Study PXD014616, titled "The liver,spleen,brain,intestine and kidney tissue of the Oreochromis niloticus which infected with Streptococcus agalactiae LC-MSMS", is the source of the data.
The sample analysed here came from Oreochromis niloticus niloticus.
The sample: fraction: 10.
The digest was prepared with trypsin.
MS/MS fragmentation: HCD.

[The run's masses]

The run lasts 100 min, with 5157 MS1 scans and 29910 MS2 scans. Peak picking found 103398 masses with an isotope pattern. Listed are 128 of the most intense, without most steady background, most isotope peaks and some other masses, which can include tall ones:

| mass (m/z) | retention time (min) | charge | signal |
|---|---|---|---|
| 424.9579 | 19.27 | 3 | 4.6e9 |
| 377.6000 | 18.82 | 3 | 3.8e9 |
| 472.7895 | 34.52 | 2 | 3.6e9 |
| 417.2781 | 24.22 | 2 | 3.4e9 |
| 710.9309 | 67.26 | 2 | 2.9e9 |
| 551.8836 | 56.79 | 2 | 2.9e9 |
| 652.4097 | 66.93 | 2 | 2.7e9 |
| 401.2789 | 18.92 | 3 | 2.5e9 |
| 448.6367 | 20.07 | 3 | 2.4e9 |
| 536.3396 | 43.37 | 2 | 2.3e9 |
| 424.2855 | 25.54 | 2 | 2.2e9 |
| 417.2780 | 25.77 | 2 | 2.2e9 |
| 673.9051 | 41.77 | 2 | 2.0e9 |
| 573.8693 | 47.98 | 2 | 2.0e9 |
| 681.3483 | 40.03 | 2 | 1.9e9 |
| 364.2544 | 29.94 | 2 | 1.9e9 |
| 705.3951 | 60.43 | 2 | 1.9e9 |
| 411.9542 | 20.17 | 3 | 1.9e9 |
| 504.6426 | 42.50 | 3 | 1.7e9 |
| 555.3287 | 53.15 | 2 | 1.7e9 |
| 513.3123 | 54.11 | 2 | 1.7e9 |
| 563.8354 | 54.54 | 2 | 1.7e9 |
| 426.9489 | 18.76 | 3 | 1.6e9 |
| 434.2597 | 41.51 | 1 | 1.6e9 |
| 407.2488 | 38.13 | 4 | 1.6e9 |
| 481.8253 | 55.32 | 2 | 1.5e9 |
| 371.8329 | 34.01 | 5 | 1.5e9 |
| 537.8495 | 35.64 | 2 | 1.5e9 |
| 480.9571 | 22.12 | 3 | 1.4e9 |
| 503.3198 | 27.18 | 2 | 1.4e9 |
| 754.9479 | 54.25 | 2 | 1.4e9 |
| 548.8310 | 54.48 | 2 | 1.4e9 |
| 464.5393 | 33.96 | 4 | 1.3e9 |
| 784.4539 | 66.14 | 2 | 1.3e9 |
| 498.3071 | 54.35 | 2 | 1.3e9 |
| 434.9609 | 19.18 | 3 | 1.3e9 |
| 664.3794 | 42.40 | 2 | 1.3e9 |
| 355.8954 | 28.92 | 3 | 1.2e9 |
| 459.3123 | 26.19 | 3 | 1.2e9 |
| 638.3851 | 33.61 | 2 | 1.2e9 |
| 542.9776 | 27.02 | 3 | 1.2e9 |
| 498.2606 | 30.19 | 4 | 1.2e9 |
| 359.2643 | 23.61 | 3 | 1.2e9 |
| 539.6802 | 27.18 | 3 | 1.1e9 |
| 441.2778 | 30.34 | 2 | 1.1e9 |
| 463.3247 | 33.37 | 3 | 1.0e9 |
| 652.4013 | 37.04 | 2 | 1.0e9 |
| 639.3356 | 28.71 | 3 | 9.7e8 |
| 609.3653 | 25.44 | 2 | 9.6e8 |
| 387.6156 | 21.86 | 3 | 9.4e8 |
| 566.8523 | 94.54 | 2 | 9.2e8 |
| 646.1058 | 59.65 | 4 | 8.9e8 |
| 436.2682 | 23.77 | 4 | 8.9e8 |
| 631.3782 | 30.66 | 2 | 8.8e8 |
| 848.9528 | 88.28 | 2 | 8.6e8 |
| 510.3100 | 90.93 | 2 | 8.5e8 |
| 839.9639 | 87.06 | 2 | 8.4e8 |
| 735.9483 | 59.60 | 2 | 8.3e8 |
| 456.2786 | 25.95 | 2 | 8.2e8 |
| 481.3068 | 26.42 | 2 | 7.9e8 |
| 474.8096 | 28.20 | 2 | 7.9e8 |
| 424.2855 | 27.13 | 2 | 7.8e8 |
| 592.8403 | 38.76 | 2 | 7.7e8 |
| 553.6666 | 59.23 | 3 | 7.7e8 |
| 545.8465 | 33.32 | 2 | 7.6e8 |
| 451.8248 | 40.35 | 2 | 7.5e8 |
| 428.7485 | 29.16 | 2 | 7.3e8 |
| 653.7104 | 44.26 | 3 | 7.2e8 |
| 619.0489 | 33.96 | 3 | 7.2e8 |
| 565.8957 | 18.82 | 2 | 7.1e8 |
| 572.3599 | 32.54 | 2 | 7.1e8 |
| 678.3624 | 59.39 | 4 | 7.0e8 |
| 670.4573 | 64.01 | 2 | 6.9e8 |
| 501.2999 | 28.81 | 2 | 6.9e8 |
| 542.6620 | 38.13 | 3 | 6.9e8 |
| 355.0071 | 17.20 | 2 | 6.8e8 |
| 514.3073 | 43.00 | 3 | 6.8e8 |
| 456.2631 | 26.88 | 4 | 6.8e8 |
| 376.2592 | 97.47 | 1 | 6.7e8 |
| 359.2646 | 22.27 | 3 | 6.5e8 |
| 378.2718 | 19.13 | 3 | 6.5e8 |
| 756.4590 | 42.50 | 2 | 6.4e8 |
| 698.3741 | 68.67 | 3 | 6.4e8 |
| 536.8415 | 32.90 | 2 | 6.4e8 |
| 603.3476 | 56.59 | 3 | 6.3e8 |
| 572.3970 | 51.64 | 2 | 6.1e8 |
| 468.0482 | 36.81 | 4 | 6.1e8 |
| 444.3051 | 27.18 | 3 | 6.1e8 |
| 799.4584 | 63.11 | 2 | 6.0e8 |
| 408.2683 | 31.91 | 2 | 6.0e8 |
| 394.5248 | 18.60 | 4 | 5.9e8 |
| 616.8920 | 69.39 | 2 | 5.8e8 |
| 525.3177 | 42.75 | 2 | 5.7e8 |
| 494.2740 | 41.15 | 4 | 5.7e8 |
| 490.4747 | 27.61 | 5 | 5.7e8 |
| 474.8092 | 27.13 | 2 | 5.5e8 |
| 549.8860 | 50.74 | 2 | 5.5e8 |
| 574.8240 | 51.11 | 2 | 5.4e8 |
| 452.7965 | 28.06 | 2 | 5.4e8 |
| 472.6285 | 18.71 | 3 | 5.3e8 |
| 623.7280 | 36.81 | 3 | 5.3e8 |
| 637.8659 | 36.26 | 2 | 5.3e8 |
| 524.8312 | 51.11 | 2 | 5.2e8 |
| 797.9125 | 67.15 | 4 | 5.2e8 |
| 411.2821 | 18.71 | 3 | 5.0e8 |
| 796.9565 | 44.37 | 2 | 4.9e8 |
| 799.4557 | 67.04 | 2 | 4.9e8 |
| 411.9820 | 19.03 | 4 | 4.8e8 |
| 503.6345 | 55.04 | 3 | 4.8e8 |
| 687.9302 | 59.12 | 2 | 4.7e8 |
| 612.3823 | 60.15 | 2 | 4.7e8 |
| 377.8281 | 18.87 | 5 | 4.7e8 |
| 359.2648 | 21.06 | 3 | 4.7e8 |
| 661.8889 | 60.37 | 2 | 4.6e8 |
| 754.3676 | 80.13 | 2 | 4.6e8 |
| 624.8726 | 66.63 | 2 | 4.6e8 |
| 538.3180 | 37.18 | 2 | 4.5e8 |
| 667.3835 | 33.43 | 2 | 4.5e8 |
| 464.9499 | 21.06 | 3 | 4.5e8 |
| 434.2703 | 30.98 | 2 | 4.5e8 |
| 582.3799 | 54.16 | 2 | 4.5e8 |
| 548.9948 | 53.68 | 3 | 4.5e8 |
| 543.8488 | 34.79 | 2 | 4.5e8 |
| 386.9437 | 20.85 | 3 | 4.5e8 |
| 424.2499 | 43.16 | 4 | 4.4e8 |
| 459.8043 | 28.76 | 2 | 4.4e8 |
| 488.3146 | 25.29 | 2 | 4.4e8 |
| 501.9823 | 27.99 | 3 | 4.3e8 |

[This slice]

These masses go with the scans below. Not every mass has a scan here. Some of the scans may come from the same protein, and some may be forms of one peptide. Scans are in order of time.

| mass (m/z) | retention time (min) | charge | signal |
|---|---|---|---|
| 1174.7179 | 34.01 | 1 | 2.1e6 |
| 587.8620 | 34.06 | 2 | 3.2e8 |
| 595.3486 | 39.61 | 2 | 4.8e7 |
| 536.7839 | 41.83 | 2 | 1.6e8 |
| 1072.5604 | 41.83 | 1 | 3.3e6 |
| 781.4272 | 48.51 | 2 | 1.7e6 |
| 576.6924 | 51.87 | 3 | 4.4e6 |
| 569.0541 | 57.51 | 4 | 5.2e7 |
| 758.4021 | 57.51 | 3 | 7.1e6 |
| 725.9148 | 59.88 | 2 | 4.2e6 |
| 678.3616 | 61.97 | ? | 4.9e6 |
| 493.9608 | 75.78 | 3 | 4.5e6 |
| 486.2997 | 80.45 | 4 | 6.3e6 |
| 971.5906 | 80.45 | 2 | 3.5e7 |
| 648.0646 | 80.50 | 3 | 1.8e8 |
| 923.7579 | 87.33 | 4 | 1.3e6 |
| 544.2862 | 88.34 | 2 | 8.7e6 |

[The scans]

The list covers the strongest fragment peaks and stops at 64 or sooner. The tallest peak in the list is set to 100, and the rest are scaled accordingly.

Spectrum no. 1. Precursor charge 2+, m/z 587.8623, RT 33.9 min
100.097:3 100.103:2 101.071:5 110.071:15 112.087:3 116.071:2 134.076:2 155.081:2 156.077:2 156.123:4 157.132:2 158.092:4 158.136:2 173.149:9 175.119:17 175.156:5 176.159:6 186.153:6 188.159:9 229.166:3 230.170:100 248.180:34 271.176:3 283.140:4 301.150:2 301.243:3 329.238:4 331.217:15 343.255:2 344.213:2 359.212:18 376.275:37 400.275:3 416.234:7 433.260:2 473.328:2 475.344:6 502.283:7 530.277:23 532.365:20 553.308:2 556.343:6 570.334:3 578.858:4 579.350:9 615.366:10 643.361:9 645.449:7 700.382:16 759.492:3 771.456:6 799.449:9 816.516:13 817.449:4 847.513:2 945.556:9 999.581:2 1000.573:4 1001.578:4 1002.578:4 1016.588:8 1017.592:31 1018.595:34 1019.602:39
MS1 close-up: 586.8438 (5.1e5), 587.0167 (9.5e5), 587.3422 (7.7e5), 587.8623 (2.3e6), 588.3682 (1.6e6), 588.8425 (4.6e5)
Peptide matches:
  [+229.1629]-EGNLGVK[+229.1629]	confident
Source protein: protein-glutamine gamma-glutamyltransferase (LOC100534558, A0A669DW50)
Ions assigned: 376.275 y1 +K[+229.1629] | 475.344 y2 +V | 532.365 y3 +G | 645.449 y4 +L | 759.492 y5 +N | 816.516 y6 +G | 359.212 b1 +[+229.1629]-E | 416.234 b2 +G | 530.277 b3 +N | 643.361 b4 +L | 700.382 b5 +G | 799.449 b6 +V | 331.217 a1 | 502.283 a3 | 615.366 a4 | 771.456 a6 | 578.858 precursor-H2O^2 | 579.350 precursor-NH3^2 | 230.170 tag ion

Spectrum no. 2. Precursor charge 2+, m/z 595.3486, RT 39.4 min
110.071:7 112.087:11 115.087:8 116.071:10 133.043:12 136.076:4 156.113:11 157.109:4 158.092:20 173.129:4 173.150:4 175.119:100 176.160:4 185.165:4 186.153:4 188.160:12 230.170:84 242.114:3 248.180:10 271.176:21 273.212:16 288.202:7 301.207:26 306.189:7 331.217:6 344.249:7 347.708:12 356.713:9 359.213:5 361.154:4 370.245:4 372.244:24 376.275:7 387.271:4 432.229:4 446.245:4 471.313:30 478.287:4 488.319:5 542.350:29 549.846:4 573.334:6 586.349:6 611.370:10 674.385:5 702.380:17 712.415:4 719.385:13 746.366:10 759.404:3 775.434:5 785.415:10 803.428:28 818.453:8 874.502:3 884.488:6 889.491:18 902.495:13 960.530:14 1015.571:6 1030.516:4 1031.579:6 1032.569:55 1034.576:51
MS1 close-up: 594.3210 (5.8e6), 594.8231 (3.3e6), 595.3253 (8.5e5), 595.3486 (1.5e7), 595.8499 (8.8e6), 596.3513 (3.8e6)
Peptide matches:
  [+229.1629]-AAVAC[+57.0215]TVLR	confident
Source protein: protein-glutamine gamma-glutamyltransferase (LOC100534558, A0A669DW50)
Ions assigned: 175.119 y1 +R | 288.202 y2 +L | 387.271 y3 +V | 488.319 y4 +T | 719.385 y6 +AC[+57.0215] | 818.453 y7 +V | 889.491 y8 +A | 301.207 b1 +[+229.1629]-A | 372.244 b2 +A | 471.313 b3 +V | 542.350 b4 +A | 702.380 b5 +C[+57.0215] | 803.428 b6 +T | 902.495 b7 +V | 1015.571 b8 +L | 157.109 y1-H2O | 158.092 y1-NH3 | 271.176 y2-NH3 | 370.245 y3-NH3 | 785.415 b6-H2O | 884.488 b7-H2O | 273.212 a1 | 344.249 a2 | 674.385 a5 | 775.434 a6 | 874.502 a7 | 586.349 precursor-H2O^2 | 361.154 int(C[+57.0215]TV) | 112.087 imm R-NH3 | 133.043 imm C(cam) | 230.170 tag ion

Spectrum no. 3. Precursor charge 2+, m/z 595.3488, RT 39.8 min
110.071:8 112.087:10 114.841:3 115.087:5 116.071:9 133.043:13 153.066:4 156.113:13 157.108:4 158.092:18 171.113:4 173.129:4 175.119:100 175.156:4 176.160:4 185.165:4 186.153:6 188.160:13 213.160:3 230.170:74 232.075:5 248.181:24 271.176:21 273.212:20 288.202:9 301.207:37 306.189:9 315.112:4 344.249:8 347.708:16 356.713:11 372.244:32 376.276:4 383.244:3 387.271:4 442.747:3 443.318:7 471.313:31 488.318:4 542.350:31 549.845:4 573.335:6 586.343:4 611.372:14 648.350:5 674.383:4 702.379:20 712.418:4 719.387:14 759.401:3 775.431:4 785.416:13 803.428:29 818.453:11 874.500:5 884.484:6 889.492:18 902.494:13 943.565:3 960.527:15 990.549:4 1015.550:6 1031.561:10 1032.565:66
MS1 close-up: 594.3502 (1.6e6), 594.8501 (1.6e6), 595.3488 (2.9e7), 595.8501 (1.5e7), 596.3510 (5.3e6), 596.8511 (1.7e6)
Same precursor as scan 2 and at about the same time. Shared peaks include that scan's b7, y1, y2, y3, y4, y6, y7 and y8.
Peptide matches:
  [+229.1629]-AAVAC[+57.0215]TVLR	confident
Source protein: protein-glutamine gamma-glutamyltransferase (LOC100534558, A0A669DW50)
Ions assigned: 175.119 y1 +R | 288.202 y2 +L | 387.271 y3 +V | 488.318 y4 +T | 648.350 y5 +C[+57.0215] | 719.387 y6 +A | 818.453 y7 +V | 889.492 y8 +A | 301.207 b1 +[+229.1629]-A | 372.244 b2 +A | 471.313 b3 +V | 542.350 b4 +A | 702.379 b5 +C[+57.0215] | 803.428 b6 +T | 902.494 b7 +V | 157.108 y1-H2O | 158.092 y1-NH3 | 271.176 y2-NH3 | 785.416 b6-H2O | 884.484 b7-H2O | 273.212 a1 | 344.249 a2 | 443.318 a3 | 674.383 a5 | 775.431 a6 | 874.500 a7 | 586.343 precursor-H2O^2 | 171.113 int(AV) | 185.165 int(VL-CO) | 213.160 int(VL) | 232.075 int(AC[+57.0215]) | 112.087 imm R-NH3 | 133.043 imm C(cam) | 230.170 tag ion

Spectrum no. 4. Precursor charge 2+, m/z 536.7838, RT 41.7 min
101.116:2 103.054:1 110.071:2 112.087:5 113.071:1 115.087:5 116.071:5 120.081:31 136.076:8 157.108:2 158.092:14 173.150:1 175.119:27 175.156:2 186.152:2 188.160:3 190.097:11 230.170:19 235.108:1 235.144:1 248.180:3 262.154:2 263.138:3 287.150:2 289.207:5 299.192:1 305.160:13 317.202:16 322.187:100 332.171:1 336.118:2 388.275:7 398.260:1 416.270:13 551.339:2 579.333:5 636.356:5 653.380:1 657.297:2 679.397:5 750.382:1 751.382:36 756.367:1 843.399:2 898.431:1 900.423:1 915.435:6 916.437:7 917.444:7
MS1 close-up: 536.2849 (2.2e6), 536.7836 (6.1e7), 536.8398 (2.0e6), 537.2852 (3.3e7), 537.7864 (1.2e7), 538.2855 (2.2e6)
Peptide matches:
  [+229.1629]-SVYGDFR	confident
Source protein: protein-glutamine gamma-glutamyltransferase (LOC100534558, A0A669DW50)
Ions assigned: 175.119 y1 +R | 322.187 y2 +F | 657.297 y5 +YGD | 756.367 y6 +V | 317.202 b1 +[+229.1629]-S | 416.270 b2 +V | 579.333 b3 +Y | 636.356 b4 +G | 751.382 b5 +D | 157.108 y1-H2O | 158.092 y1-NH3 | 305.160 y2-NH3 | 398.260 b2-H2O | 289.207 a1 | 388.275 a2 | 551.339 a3 | 235.144 int(VY-CO) | 263.138 int(VY) | 336.118 int(YGD) | 112.087 imm R-NH3 | 120.081 imm F | 136.076 imm Y | 230.170 tag ion

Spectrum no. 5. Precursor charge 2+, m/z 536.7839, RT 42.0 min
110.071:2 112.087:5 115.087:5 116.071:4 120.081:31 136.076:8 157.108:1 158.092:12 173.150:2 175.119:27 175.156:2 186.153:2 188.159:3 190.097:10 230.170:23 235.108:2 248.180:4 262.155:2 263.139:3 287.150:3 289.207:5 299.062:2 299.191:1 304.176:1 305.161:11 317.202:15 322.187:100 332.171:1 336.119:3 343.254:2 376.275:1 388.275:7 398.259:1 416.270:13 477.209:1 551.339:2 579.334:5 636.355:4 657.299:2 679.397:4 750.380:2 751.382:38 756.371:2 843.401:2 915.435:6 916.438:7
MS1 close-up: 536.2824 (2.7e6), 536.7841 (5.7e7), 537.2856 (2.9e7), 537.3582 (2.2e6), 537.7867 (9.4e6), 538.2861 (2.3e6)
The same precursor as scan 4 and at about the same time. Recurring here: scan 4's b2, b3, b4, b5, y1, y2, y5 and y6.
Peptide matches:
  [+229.1629]-SVYGDFR	confident
Source protein: protein-glutamine gamma-glutamyltransferase (LOC100534558, A0A669DW50)
Ions assigned: 175.119 y1 +R | 322.187 y2 +F | 657.299 y5 +YGD | 756.371 y6 +V | 317.202 b1 +[+229.1629]-S | 416.270 b2 +V | 579.334 b3 +Y | 636.355 b4 +G | 751.382 b5 +D | 157.108 y1-H2O | 158.092 y1-NH3 | 304.176 y2-H2O | 305.161 y2-NH3 | 477.209 y4-NH3 | 398.259 b2-H2O | 289.207 a1 | 388.275 a2 | 551.339 a3 | 263.139 int(VY) | 336.119 int(YGD) | 112.087 imm R-NH3 | 120.081 imm F | 136.076 imm Y | 230.170 tag ion

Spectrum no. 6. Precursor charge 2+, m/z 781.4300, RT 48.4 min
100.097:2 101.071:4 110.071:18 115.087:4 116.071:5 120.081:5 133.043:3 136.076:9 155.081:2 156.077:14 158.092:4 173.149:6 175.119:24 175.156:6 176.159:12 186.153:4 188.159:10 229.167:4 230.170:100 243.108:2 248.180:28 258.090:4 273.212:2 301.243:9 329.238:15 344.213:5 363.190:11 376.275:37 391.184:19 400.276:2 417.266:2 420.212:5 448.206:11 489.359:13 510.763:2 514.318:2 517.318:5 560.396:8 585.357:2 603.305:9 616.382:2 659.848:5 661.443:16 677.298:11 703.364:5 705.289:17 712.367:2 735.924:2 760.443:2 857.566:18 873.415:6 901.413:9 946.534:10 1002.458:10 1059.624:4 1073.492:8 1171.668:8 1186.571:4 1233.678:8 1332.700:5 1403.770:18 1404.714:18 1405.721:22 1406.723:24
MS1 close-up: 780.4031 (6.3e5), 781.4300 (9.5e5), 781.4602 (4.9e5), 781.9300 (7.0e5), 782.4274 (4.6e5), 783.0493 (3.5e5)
Peptide matches:
  [+229.1629]-C[+57.0215]GPC[+57.0215]PVTAIK[+229.1629] with an M+1 precursor	fairly confident
Source protein: protein-glutamine gamma-glutamyltransferase (LOC100534558, A0A669DW50)
Ions assigned: 376.275 y1 +K[+229.1629] | 489.359 y2 +I | 560.396 y3 +A | 661.443 y4 +T | 857.566 y6 +PV | 1171.668 y9 +GPC[+57.0215] | 133.043 imm C(cam) | 230.170 tag ion

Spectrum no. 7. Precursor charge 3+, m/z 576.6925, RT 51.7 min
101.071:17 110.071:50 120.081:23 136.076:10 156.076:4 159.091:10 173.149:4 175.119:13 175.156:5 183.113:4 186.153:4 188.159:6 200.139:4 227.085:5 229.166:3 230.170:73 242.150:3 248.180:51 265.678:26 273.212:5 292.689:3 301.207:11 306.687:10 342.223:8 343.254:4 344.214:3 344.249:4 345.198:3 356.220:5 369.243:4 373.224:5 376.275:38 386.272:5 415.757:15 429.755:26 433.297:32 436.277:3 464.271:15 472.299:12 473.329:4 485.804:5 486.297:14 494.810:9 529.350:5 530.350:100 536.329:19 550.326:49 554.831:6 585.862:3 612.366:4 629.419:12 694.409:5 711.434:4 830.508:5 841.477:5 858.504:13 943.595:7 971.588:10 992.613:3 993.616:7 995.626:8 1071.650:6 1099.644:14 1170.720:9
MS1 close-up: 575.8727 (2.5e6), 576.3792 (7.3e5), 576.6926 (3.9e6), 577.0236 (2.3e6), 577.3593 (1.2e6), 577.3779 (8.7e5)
Peptide matches:
  [+229.1629]-RPEVFIQVPGK[+229.1629]	confident
Source protein: protein-glutamine gamma-glutamyltransferase (LOC100534558, A0A669DW50)
Ions assigned: 376.275 y1 +K[+229.1629] | 433.297 y2 +G | 530.350 y3 +P | 265.678 y3^2 | 629.419 y4 +V | 386.272 b1 +[+229.1629]-R | 612.366 b3 +PE | 306.687 b3^2 | 711.434 b4 +V | 356.220 b4^2 | 858.504 b5 +F | 429.755 b5^2 | 971.588 b6 +I | 486.297 b6^2 | 1099.644 b7 +Q | 550.326 b7^2 | 694.409 b4-NH3 | 841.477 b5-NH3 | 830.508 a5 | 943.595 a6 | 1071.650 a7 | 242.150 int(IQ) | 101.071 imm Q | 120.081 imm F | 230.170 tag ion

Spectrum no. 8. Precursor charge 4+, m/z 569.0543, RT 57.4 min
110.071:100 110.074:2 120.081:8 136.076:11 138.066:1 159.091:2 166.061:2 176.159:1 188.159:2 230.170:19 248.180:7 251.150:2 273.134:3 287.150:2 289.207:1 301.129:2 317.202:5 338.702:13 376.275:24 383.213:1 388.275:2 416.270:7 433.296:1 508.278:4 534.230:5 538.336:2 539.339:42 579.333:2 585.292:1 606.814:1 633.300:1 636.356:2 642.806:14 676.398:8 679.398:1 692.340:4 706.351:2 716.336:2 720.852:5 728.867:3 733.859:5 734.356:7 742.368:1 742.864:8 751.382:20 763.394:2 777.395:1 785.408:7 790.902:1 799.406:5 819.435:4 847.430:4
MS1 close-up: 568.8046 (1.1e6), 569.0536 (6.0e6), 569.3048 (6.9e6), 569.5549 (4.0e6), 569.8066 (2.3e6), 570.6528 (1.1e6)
Against scan 5, the neutral mass is about 1200.63 Da heavier. Recurring here: scan 5's b1, b2, b3, b4 and b5.
Peptide matches:
  [+229.1629]-SVYGDFRDDVTLHYK[+229.1629]	confident
Source protein: protein-glutamine gamma-glutamyltransferase (LOC100534558, A0A669DW50)
Ions assigned: 376.275 y1 +K[+229.1629] | 539.339 y2 +Y | 676.398 y3 +H | 338.702 y3^2 | 508.278 y10^3 | 819.435 y11^2 +D | 317.202 b1 +[+229.1629]-S | 416.270 b2 +V | 579.333 b3 +Y | 636.356 b4 +G | 751.382 b5 +D | 585.292 b8^2 +FRD | 642.806 b9^2 +D | 692.340 b10^2 +V | 742.864 b11^2 +T | 799.406 b12^2 +L | 733.859 b11-H2O^2 | 734.356 b11-NH3^2 | 289.207 a1 | 388.275 a2 | 251.150 int(LH) | 273.134 int(HY-CO) | 301.129 int(HY) | 534.230 int(DFRD) | 110.071 imm H | 120.081 imm F | 136.076 imm Y | 230.170 tag ion

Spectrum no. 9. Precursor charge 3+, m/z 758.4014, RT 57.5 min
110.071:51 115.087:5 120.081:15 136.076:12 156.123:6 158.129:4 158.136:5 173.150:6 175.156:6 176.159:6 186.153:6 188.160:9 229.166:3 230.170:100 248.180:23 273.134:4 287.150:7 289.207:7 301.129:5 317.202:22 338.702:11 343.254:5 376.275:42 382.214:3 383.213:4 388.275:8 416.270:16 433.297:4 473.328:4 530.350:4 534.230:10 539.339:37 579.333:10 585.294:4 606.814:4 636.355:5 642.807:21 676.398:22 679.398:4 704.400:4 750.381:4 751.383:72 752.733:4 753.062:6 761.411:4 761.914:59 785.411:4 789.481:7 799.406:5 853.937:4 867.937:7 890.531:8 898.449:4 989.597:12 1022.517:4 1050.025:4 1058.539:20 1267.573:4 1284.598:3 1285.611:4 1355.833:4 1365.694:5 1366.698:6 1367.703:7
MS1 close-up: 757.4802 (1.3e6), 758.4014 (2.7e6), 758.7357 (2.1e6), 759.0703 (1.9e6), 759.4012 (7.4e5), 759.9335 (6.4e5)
Same neutral mass as scan 8, at another charge and at about the same time. The peaks in common include that scan's b5, b8^2, b9^2, b12^2, y1, y2, y3 and y3^2.
Peptide matches:
  [+229.1629]-SVYGDFRDDVTLHYK[+229.1629]	confident
Source protein: protein-glutamine gamma-glutamyltransferase (LOC100534558, A0A669DW50)
Ions assigned: 376.275 y1 +K[+229.1629] | 539.339 y2 +Y | 676.398 y3 +H | 338.702 y3^2 | 789.481 y4 +L | 890.531 y5 +T | 989.597 y6 +V | 761.914 y10^2 | 317.202 b1 +[+229.1629]-S | 416.270 b2 +V | 579.333 b3 +Y | 636.355 b4 +G | 751.383 b5 +D | 898.449 b6 +F | 585.294 b8^2 +RD | 1284.598 b9 +D | 642.807 b9^2 | 799.406 b12^2 +VTL | 867.937 b13^2 +H | 1267.573 b9-NH3 | 289.207 a1 | 388.275 a2 | 752.733 precursor-NH3^3 | 273.134 int(HY-CO) | 301.129 int(HY) | 534.230 int(DFRD) | 110.071 imm H | 120.081 imm F | 136.076 imm Y | 230.170 tag ion | 753.062 precursor-NH3^3 M+1 | 1285.611 b9 M+1

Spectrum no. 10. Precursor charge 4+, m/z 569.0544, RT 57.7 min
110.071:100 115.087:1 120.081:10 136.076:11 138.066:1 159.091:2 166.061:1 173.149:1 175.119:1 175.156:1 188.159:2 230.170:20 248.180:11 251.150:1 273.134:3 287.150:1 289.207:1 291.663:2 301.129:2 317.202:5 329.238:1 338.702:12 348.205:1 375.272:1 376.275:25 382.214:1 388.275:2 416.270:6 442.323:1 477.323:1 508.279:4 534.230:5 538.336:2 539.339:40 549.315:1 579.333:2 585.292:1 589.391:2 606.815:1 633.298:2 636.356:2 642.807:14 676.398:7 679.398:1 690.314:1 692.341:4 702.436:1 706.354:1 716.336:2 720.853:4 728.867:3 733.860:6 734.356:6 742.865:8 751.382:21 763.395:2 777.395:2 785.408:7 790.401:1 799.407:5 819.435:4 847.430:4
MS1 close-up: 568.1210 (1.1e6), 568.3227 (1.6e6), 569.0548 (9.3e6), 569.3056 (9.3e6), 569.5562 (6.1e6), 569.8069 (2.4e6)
The same precursor as scan 8 and at about the same time. Recurring here: scan 8's b11^2, b12^2, y1, y2, y3, y3^2, y10^3 and y11^2.
Peptide matches:
  [+229.1629]-SVYGDFRDDVTLHYK[+229.1629]	confident
Source protein: protein-glutamine gamma-glutamyltransferase (LOC100534558, A0A669DW50)
Ions assigned: 376.275 y1 +K[+229.1629] | 539.339 y2 +Y | 676.398 y3 +H | 338.702 y3^2 | 508.279 y10^3 | 819.435 y11^2 +D | 317.202 b1 +[+229.1629]-S | 416.270 b2 +V | 579.333 b3 +Y | 636.356 b4 +G | 751.382 b5 +D | 585.292 b8^2 +FRD | 642.807 b9^2 +D | 692.341 b10^2 +V | 742.865 b11^2 +T | 799.407 b12^2 +L | 733.860 b11-H2O^2 | 734.356 b11-NH3^2 | 790.401 b12-H2O^2 | 289.207 a1 | 388.275 a2 | 251.150 int(LH) | 273.134 int(HY-CO) | 301.129 int(HY) | 534.230 int(DFRD) | 110.071 imm H | 120.081 imm F | 136.076 imm Y | 230.170 tag ion

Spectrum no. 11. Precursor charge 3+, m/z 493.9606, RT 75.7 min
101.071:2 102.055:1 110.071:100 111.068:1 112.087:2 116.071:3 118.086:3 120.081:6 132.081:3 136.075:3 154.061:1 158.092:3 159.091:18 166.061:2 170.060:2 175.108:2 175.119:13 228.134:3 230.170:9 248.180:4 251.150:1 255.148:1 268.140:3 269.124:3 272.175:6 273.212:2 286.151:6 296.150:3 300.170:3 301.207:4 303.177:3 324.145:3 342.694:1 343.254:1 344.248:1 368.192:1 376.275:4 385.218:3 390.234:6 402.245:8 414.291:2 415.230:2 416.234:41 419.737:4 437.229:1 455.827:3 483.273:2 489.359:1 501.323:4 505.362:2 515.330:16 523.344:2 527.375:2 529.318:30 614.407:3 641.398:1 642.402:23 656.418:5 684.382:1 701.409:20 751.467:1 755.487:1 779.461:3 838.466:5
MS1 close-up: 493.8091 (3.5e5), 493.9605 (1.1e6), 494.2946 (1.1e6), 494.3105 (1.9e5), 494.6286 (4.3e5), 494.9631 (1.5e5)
Peptide matches:
  [+229.1629]-ADIIHWIVQR	confident
Source protein: protein-glutamine gamma-glutamyltransferase (LOC100534558, A0A669DW50)
Ions assigned: 175.119 y1 +R | 303.177 y2 +Q | 402.245 y3 +V | 515.330 y4 +I | 701.409 y5 +W | 838.466 y6 +H | 419.737 y6^2 | 301.207 b1 +[+229.1629]-A | 416.234 b2 +D | 529.318 b3 +I | 642.402 b4 +I | 779.461 b5 +H | 390.234 b5^2 | 483.273 b6^2 +W | 158.092 y1-NH3 | 286.151 y2-NH3 | 385.218 y3-NH3 | 684.382 y5-NH3 | 342.694 y5-NH3^2 | 273.212 a1 | 501.323 a3 | 614.407 a4 | 751.467 a5 | 228.134 int(VQ) | 251.150 int(IH) | 272.175 int(WI-CO) | 296.150 int(HW-CO) | 300.170 int(WI) | 324.145 int(HW) | 437.229 int(IHW) | 101.071 imm Q | 110.071 imm H | 112.087 imm R-NH3 | 159.091 imm W | 230.170 tag ion

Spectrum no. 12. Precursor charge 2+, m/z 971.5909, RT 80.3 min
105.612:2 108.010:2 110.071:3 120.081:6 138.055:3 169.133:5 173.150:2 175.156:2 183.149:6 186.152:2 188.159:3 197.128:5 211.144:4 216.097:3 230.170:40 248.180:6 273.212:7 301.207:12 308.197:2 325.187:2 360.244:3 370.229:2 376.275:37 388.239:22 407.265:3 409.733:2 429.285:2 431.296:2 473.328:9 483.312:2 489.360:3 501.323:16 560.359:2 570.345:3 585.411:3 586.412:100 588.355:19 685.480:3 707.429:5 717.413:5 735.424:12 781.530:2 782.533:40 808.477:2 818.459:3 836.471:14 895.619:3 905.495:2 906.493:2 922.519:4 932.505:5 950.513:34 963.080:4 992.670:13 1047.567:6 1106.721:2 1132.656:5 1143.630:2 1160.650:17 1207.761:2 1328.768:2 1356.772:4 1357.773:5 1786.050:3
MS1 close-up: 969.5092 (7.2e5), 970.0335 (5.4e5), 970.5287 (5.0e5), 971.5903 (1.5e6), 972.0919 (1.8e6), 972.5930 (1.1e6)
Peptide matches:
  [+229.1629]-ASISFTNPLPVPLK[+229.1629]	confident
Source protein: protein-glutamine gamma-glutamyltransferase (LOC100534558, A0A669DW50)
Ions assigned: 376.275 y1 +K[+229.1629] | 489.360 y2 +L | 586.412 y3 +P | 685.480 y4 +V | 782.533 y5 +P | 895.619 y6 +L | 992.670 y7 +P | 1106.721 y8 +N | 1207.761 y9 +T | 301.207 b1 +[+229.1629]-A | 388.239 b2 +S | 501.323 b3 +I | 588.355 b4 +S | 735.424 b5 +F | 836.471 b6 +T | 950.513 b7 +N | 1047.567 b8 +P | 1160.650 b9 +L | 1356.772 b11 +PV | 370.229 b2-H2O | 483.312 b3-H2O | 570.345 b4-H2O | 717.413 b5-H2O | 818.459 b6-H2O | 932.505 b7-H2O | 1143.630 b9-NH3 | 273.212 a1 | 360.244 a2 | 473.328 a3 | 560.359 a4 | 707.429 a5 | 808.477 a6 | 922.519 a7 | 1132.656 a9 | 1328.768 a11 | 963.080 precursor-NH3^2 | 169.133 int(PV-CO) | 183.149 int(PL-CO) | 197.128 int(PV) | 211.144 int(PL) | 216.097 int(TN) | 308.197 int(PLP) | 325.187 int(NPL) | 407.265 int(PLPV) | 120.081 imm F | 230.170 tag ion | 1357.773 b11 M+1

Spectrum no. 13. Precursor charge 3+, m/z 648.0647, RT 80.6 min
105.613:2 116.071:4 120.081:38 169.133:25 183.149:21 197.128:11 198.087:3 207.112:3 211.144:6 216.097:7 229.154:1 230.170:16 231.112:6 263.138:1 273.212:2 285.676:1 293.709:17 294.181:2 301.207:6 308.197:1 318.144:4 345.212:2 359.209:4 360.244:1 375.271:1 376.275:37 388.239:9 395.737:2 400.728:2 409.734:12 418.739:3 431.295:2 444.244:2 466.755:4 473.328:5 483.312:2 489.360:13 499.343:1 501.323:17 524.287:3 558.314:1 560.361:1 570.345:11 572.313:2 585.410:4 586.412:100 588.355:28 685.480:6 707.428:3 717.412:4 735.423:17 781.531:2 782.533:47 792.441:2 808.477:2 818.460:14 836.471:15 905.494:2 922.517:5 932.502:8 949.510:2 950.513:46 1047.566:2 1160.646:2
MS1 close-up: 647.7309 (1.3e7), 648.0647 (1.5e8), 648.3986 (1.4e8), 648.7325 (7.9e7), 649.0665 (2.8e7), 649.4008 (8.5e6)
Same neutral mass as scan 12, at another charge and at about the same time. The peaks in common include scan 12's b7, b8, b9, y1, y2, y3, y4 and y5.
Peptide matches:
  [+229.1629]-ASISFTNPLPVPLK[+229.1629]	confident
Source protein: protein-glutamine gamma-glutamyltransferase (LOC100534558, A0A669DW50)
Ions assigned: 376.275 y1 +K[+229.1629] | 489.360 y2 +L | 586.412 y3 +P | 293.709 y3^2 | 685.480 y4 +V | 782.533 y5 +P | 301.207 b1 +[+229.1629]-A | 388.239 b2 +S | 501.323 b3 +I | 588.355 b4 +S | 735.423 b5 +F | 836.471 b6 +T | 950.513 b7 +N | 1047.566 b8 +P | 1160.646 b9 +L | 483.312 b3-H2O | 570.345 b4-H2O | 717.412 b5-H2O | 818.460 b6-H2O | 932.502 b7-H2O | 273.212 a1 | 360.244 a2 | 473.328 a3 | 560.361 a4 | 707.428 a5 | 808.477 a6 | 922.517 a7 | 169.133 int(PV-CO) | 183.149 int(PL-CO) | 197.128 int(PV) | 198.087 int(TN-H2O) | 211.144 int(PL) | 216.097 int(TN) | 294.181 int(PVP) | 308.197 int(PLP) | 120.081 imm F | 230.170 tag ion

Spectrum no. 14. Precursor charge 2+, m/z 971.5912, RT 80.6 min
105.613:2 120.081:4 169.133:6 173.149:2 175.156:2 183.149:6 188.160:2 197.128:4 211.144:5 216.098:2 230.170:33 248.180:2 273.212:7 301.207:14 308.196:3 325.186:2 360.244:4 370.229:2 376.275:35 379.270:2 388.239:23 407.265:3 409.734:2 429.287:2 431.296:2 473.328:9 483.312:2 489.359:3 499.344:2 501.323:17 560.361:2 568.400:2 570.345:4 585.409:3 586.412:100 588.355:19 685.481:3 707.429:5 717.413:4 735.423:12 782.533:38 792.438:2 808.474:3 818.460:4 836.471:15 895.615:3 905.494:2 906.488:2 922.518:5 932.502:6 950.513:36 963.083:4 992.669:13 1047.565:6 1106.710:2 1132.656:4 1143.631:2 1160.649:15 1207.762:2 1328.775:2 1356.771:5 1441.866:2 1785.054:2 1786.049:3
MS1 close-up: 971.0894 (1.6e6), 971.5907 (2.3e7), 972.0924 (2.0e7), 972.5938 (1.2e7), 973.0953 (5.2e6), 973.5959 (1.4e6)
The same precursor as scan 12 and at about the same time. Shared peaks include that scan's y2, y3, y4, y5, y6, y7, y8 and y9.
Peptide matches:
  [+229.1629]-ASISFTNPLPVPLK[+229.1629]	confident
Source protein: protein-glutamine gamma-glutamyltransferase (LOC100534558, A0A669DW50)
Ions assigned: 376.275 y1 +K[+229.1629] | 489.359 y2 +L | 586.412 y3 +P | 685.481 y4 +V | 782.533 y5 +P | 895.615 y6 +L | 992.669 y7 +P | 1106.710 y8 +N | 1207.762 y9 +T | 1441.866 y11 +SF | 301.207 b1 +[+229.1629]-A | 388.239 b2 +S | 501.323 b3 +I | 588.355 b4 +S | 735.423 b5 +F | 836.471 b6 +T | 950.513 b7 +N | 1047.565 b8 +P | 1160.649 b9 +L | 1356.771 b11 +PV | 568.400 y3-H2O | 370.229 b2-H2O | 483.312 b3-H2O | 570.345 b4-H2O | 717.413 b5-H2O | 818.460 b6-H2O | 932.502 b7-H2O | 1143.631 b9-NH3 | 273.212 a1 | 360.244 a2 | 473.328 a3 | 560.361 a4 | 707.429 a5 | 808.474 a6 | 922.518 a7 | 1132.656 a9 | 1328.775 a11 | 963.083 precursor-NH3^2 | 169.133 int(PV-CO) | 183.149 int(PL-CO) | 197.128 int(PV) | 211.144 int(PL) | 216.098 int(TN) | 308.196 int(PLP) | 325.186 int(NPL) | 407.265 int(PLPV) | 120.081 imm F | 230.170 tag ion

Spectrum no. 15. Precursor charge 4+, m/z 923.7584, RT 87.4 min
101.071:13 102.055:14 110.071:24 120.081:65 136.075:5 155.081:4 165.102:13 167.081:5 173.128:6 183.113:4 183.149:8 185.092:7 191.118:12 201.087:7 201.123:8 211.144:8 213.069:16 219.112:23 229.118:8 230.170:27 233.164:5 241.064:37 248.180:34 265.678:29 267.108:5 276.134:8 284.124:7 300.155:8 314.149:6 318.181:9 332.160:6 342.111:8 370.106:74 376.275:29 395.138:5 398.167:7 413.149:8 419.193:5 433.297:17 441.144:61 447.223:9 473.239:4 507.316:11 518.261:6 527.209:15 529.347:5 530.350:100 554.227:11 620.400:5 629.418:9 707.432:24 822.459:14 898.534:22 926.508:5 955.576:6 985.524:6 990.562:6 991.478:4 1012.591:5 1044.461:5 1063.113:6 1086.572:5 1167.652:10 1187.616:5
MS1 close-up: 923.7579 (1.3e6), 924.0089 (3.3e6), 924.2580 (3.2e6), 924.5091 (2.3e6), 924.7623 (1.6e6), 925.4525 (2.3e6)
Relative to scan 7, the neutral mass is about 1963.95 Da heavier. The peaks in common include that scan's y1, y2, y3, y3^2 and y4.
Peptide matches:
  AFVEAPGENEPLLTVTDIPLSRPEVFIQVPGK[+229.1629]	fairly confident
Source protein: protein-glutamine gamma-glutamyltransferase (LOC100534558, A0A669DW50)
Ions assigned: 376.275 y1 +K[+229.1629] | 433.297 y2 +G | 530.350 y3 +P | 265.678 y3^2 | 629.418 y4 +V | 898.534 y14^2 | 1012.591 y16^2 +DI | 1063.113 y17^2 +T | 219.112 b2 +AF | 318.181 b3 +V | 447.223 b4 +E | 518.261 b5 +A | 1044.461 b10 | 191.118 a2 | 284.124 int(PGE) | 300.155 int(VEA) | 398.167 int(PGEN) | 473.239 int(PEVF) | 527.209 int(PGENE) | 101.071 imm Q | 102.055 imm E | 120.081 imm F | 230.170 tag ion

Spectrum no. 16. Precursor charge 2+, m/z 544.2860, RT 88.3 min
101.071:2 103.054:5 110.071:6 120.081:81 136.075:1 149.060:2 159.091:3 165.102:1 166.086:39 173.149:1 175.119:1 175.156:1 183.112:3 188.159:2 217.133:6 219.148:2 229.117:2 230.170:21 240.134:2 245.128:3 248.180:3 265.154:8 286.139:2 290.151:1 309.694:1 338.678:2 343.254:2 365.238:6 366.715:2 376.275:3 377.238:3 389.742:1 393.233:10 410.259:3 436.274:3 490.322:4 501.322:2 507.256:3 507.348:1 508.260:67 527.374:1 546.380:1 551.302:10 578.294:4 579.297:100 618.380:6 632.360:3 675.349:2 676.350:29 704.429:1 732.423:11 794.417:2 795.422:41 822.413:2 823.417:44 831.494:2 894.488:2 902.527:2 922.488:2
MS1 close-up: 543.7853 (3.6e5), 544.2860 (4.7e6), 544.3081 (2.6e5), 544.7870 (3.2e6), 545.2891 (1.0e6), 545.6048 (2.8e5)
Peptide matches:
  [+229.1629]-YDAPFVF	confident
Source protein: protein-glutamine gamma-glutamyltransferase (LOC100534558, A0A669DW50)
Ions assigned: 166.086 y1 +F | 265.154 y2 +V | 393.233 b1 +[+229.1629]-Y | 508.260 b2 +D | 579.297 b3 +A | 676.350 b4 +P | 823.417 b5 +F | 922.488 b6 +V | 365.238 a1 | 551.302 a3 | 795.422 a5 | 894.488 a6 | 217.133 int(PF-CO) | 245.128 int(PF) | 120.081 imm F | 136.075 imm Y | 230.170 tag ion

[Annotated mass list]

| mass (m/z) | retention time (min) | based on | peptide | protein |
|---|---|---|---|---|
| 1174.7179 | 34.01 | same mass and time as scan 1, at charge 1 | [+229.1629]-EGNLGVK[+229.1629] | protein-glutamine gamma-glutamyltransferase (A0A669DW50) |
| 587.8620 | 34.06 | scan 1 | [+229.1629]-EGNLGVK[+229.1629] | protein-glutamine gamma-glutamyltransferase (A0A669DW50) |
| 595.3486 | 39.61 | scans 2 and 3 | [+229.1629]-AAVAC[+57.0215]TVLR | protein-glutamine gamma-glutamyltransferase (A0A669DW50) |
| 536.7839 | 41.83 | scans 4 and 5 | [+229.1629]-SVYGDFR | protein-glutamine gamma-glutamyltransferase (A0A669DW50) |
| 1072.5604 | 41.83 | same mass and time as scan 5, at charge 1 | [+229.1629]-SVYGDFR | protein-glutamine gamma-glutamyltransferase (A0A669DW50) |
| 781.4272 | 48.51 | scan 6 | [+229.1629]-C[+57.0215]GPC[+57.0215]PVTAIK[+229.1629] with an M+1 precursor | protein-glutamine gamma-glutamyltransferase (A0A669DW50) |
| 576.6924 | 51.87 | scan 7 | [+229.1629]-RPEVFIQVPGK[+229.1629] | protein-glutamine gamma-glutamyltransferase (A0A669DW50) |
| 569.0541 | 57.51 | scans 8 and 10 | [+229.1629]-SVYGDFRDDVTLHYK[+229.1629] | protein-glutamine gamma-glutamyltransferase (A0A669DW50) |
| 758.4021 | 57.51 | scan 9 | [+229.1629]-SVYGDFRDDVTLHYK[+229.1629] | protein-glutamine gamma-glutamyltransferase (A0A669DW50) |
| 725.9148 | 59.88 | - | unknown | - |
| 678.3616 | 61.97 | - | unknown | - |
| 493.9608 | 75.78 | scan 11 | [+229.1629]-ADIIHWIVQR | protein-glutamine gamma-glutamyltransferase (A0A669DW50) |
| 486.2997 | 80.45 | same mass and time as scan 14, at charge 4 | [+229.1629]-ASISFTNPLPVPLK[+229.1629] | protein-glutamine gamma-glutamyltransferase (A0A669DW50) |
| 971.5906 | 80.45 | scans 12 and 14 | [+229.1629]-ASISFTNPLPVPLK[+229.1629] | protein-glutamine gamma-glutamyltransferase (A0A669DW50) |
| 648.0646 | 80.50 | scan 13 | [+229.1629]-ASISFTNPLPVPLK[+229.1629] | protein-glutamine gamma-glutamyltransferase (A0A669DW50) |
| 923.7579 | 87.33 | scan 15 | AFVEAPGENEPLLTVTDIPLSRPEVFIQVPGK[+229.1629] | protein-glutamine gamma-glutamyltransferase (A0A669DW50) |
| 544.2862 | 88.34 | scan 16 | [+229.1629]-YDAPFVF | protein-glutamine gamma-glutamyltransferase (A0A669DW50) |

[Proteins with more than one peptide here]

- Scans 1, 2, 3, 4, 5, 6, 7, 8, 9, 10, 11, 12, 13, 14, 15 and 16: 10 peptides of protein-glutamine gamma-glutamyltransferase (LOC100534558, A0A669DW50). These scans cover residues 294-302, 386-409, 414-423, 445-459, 581-612 and 621-634 of its 746 residues.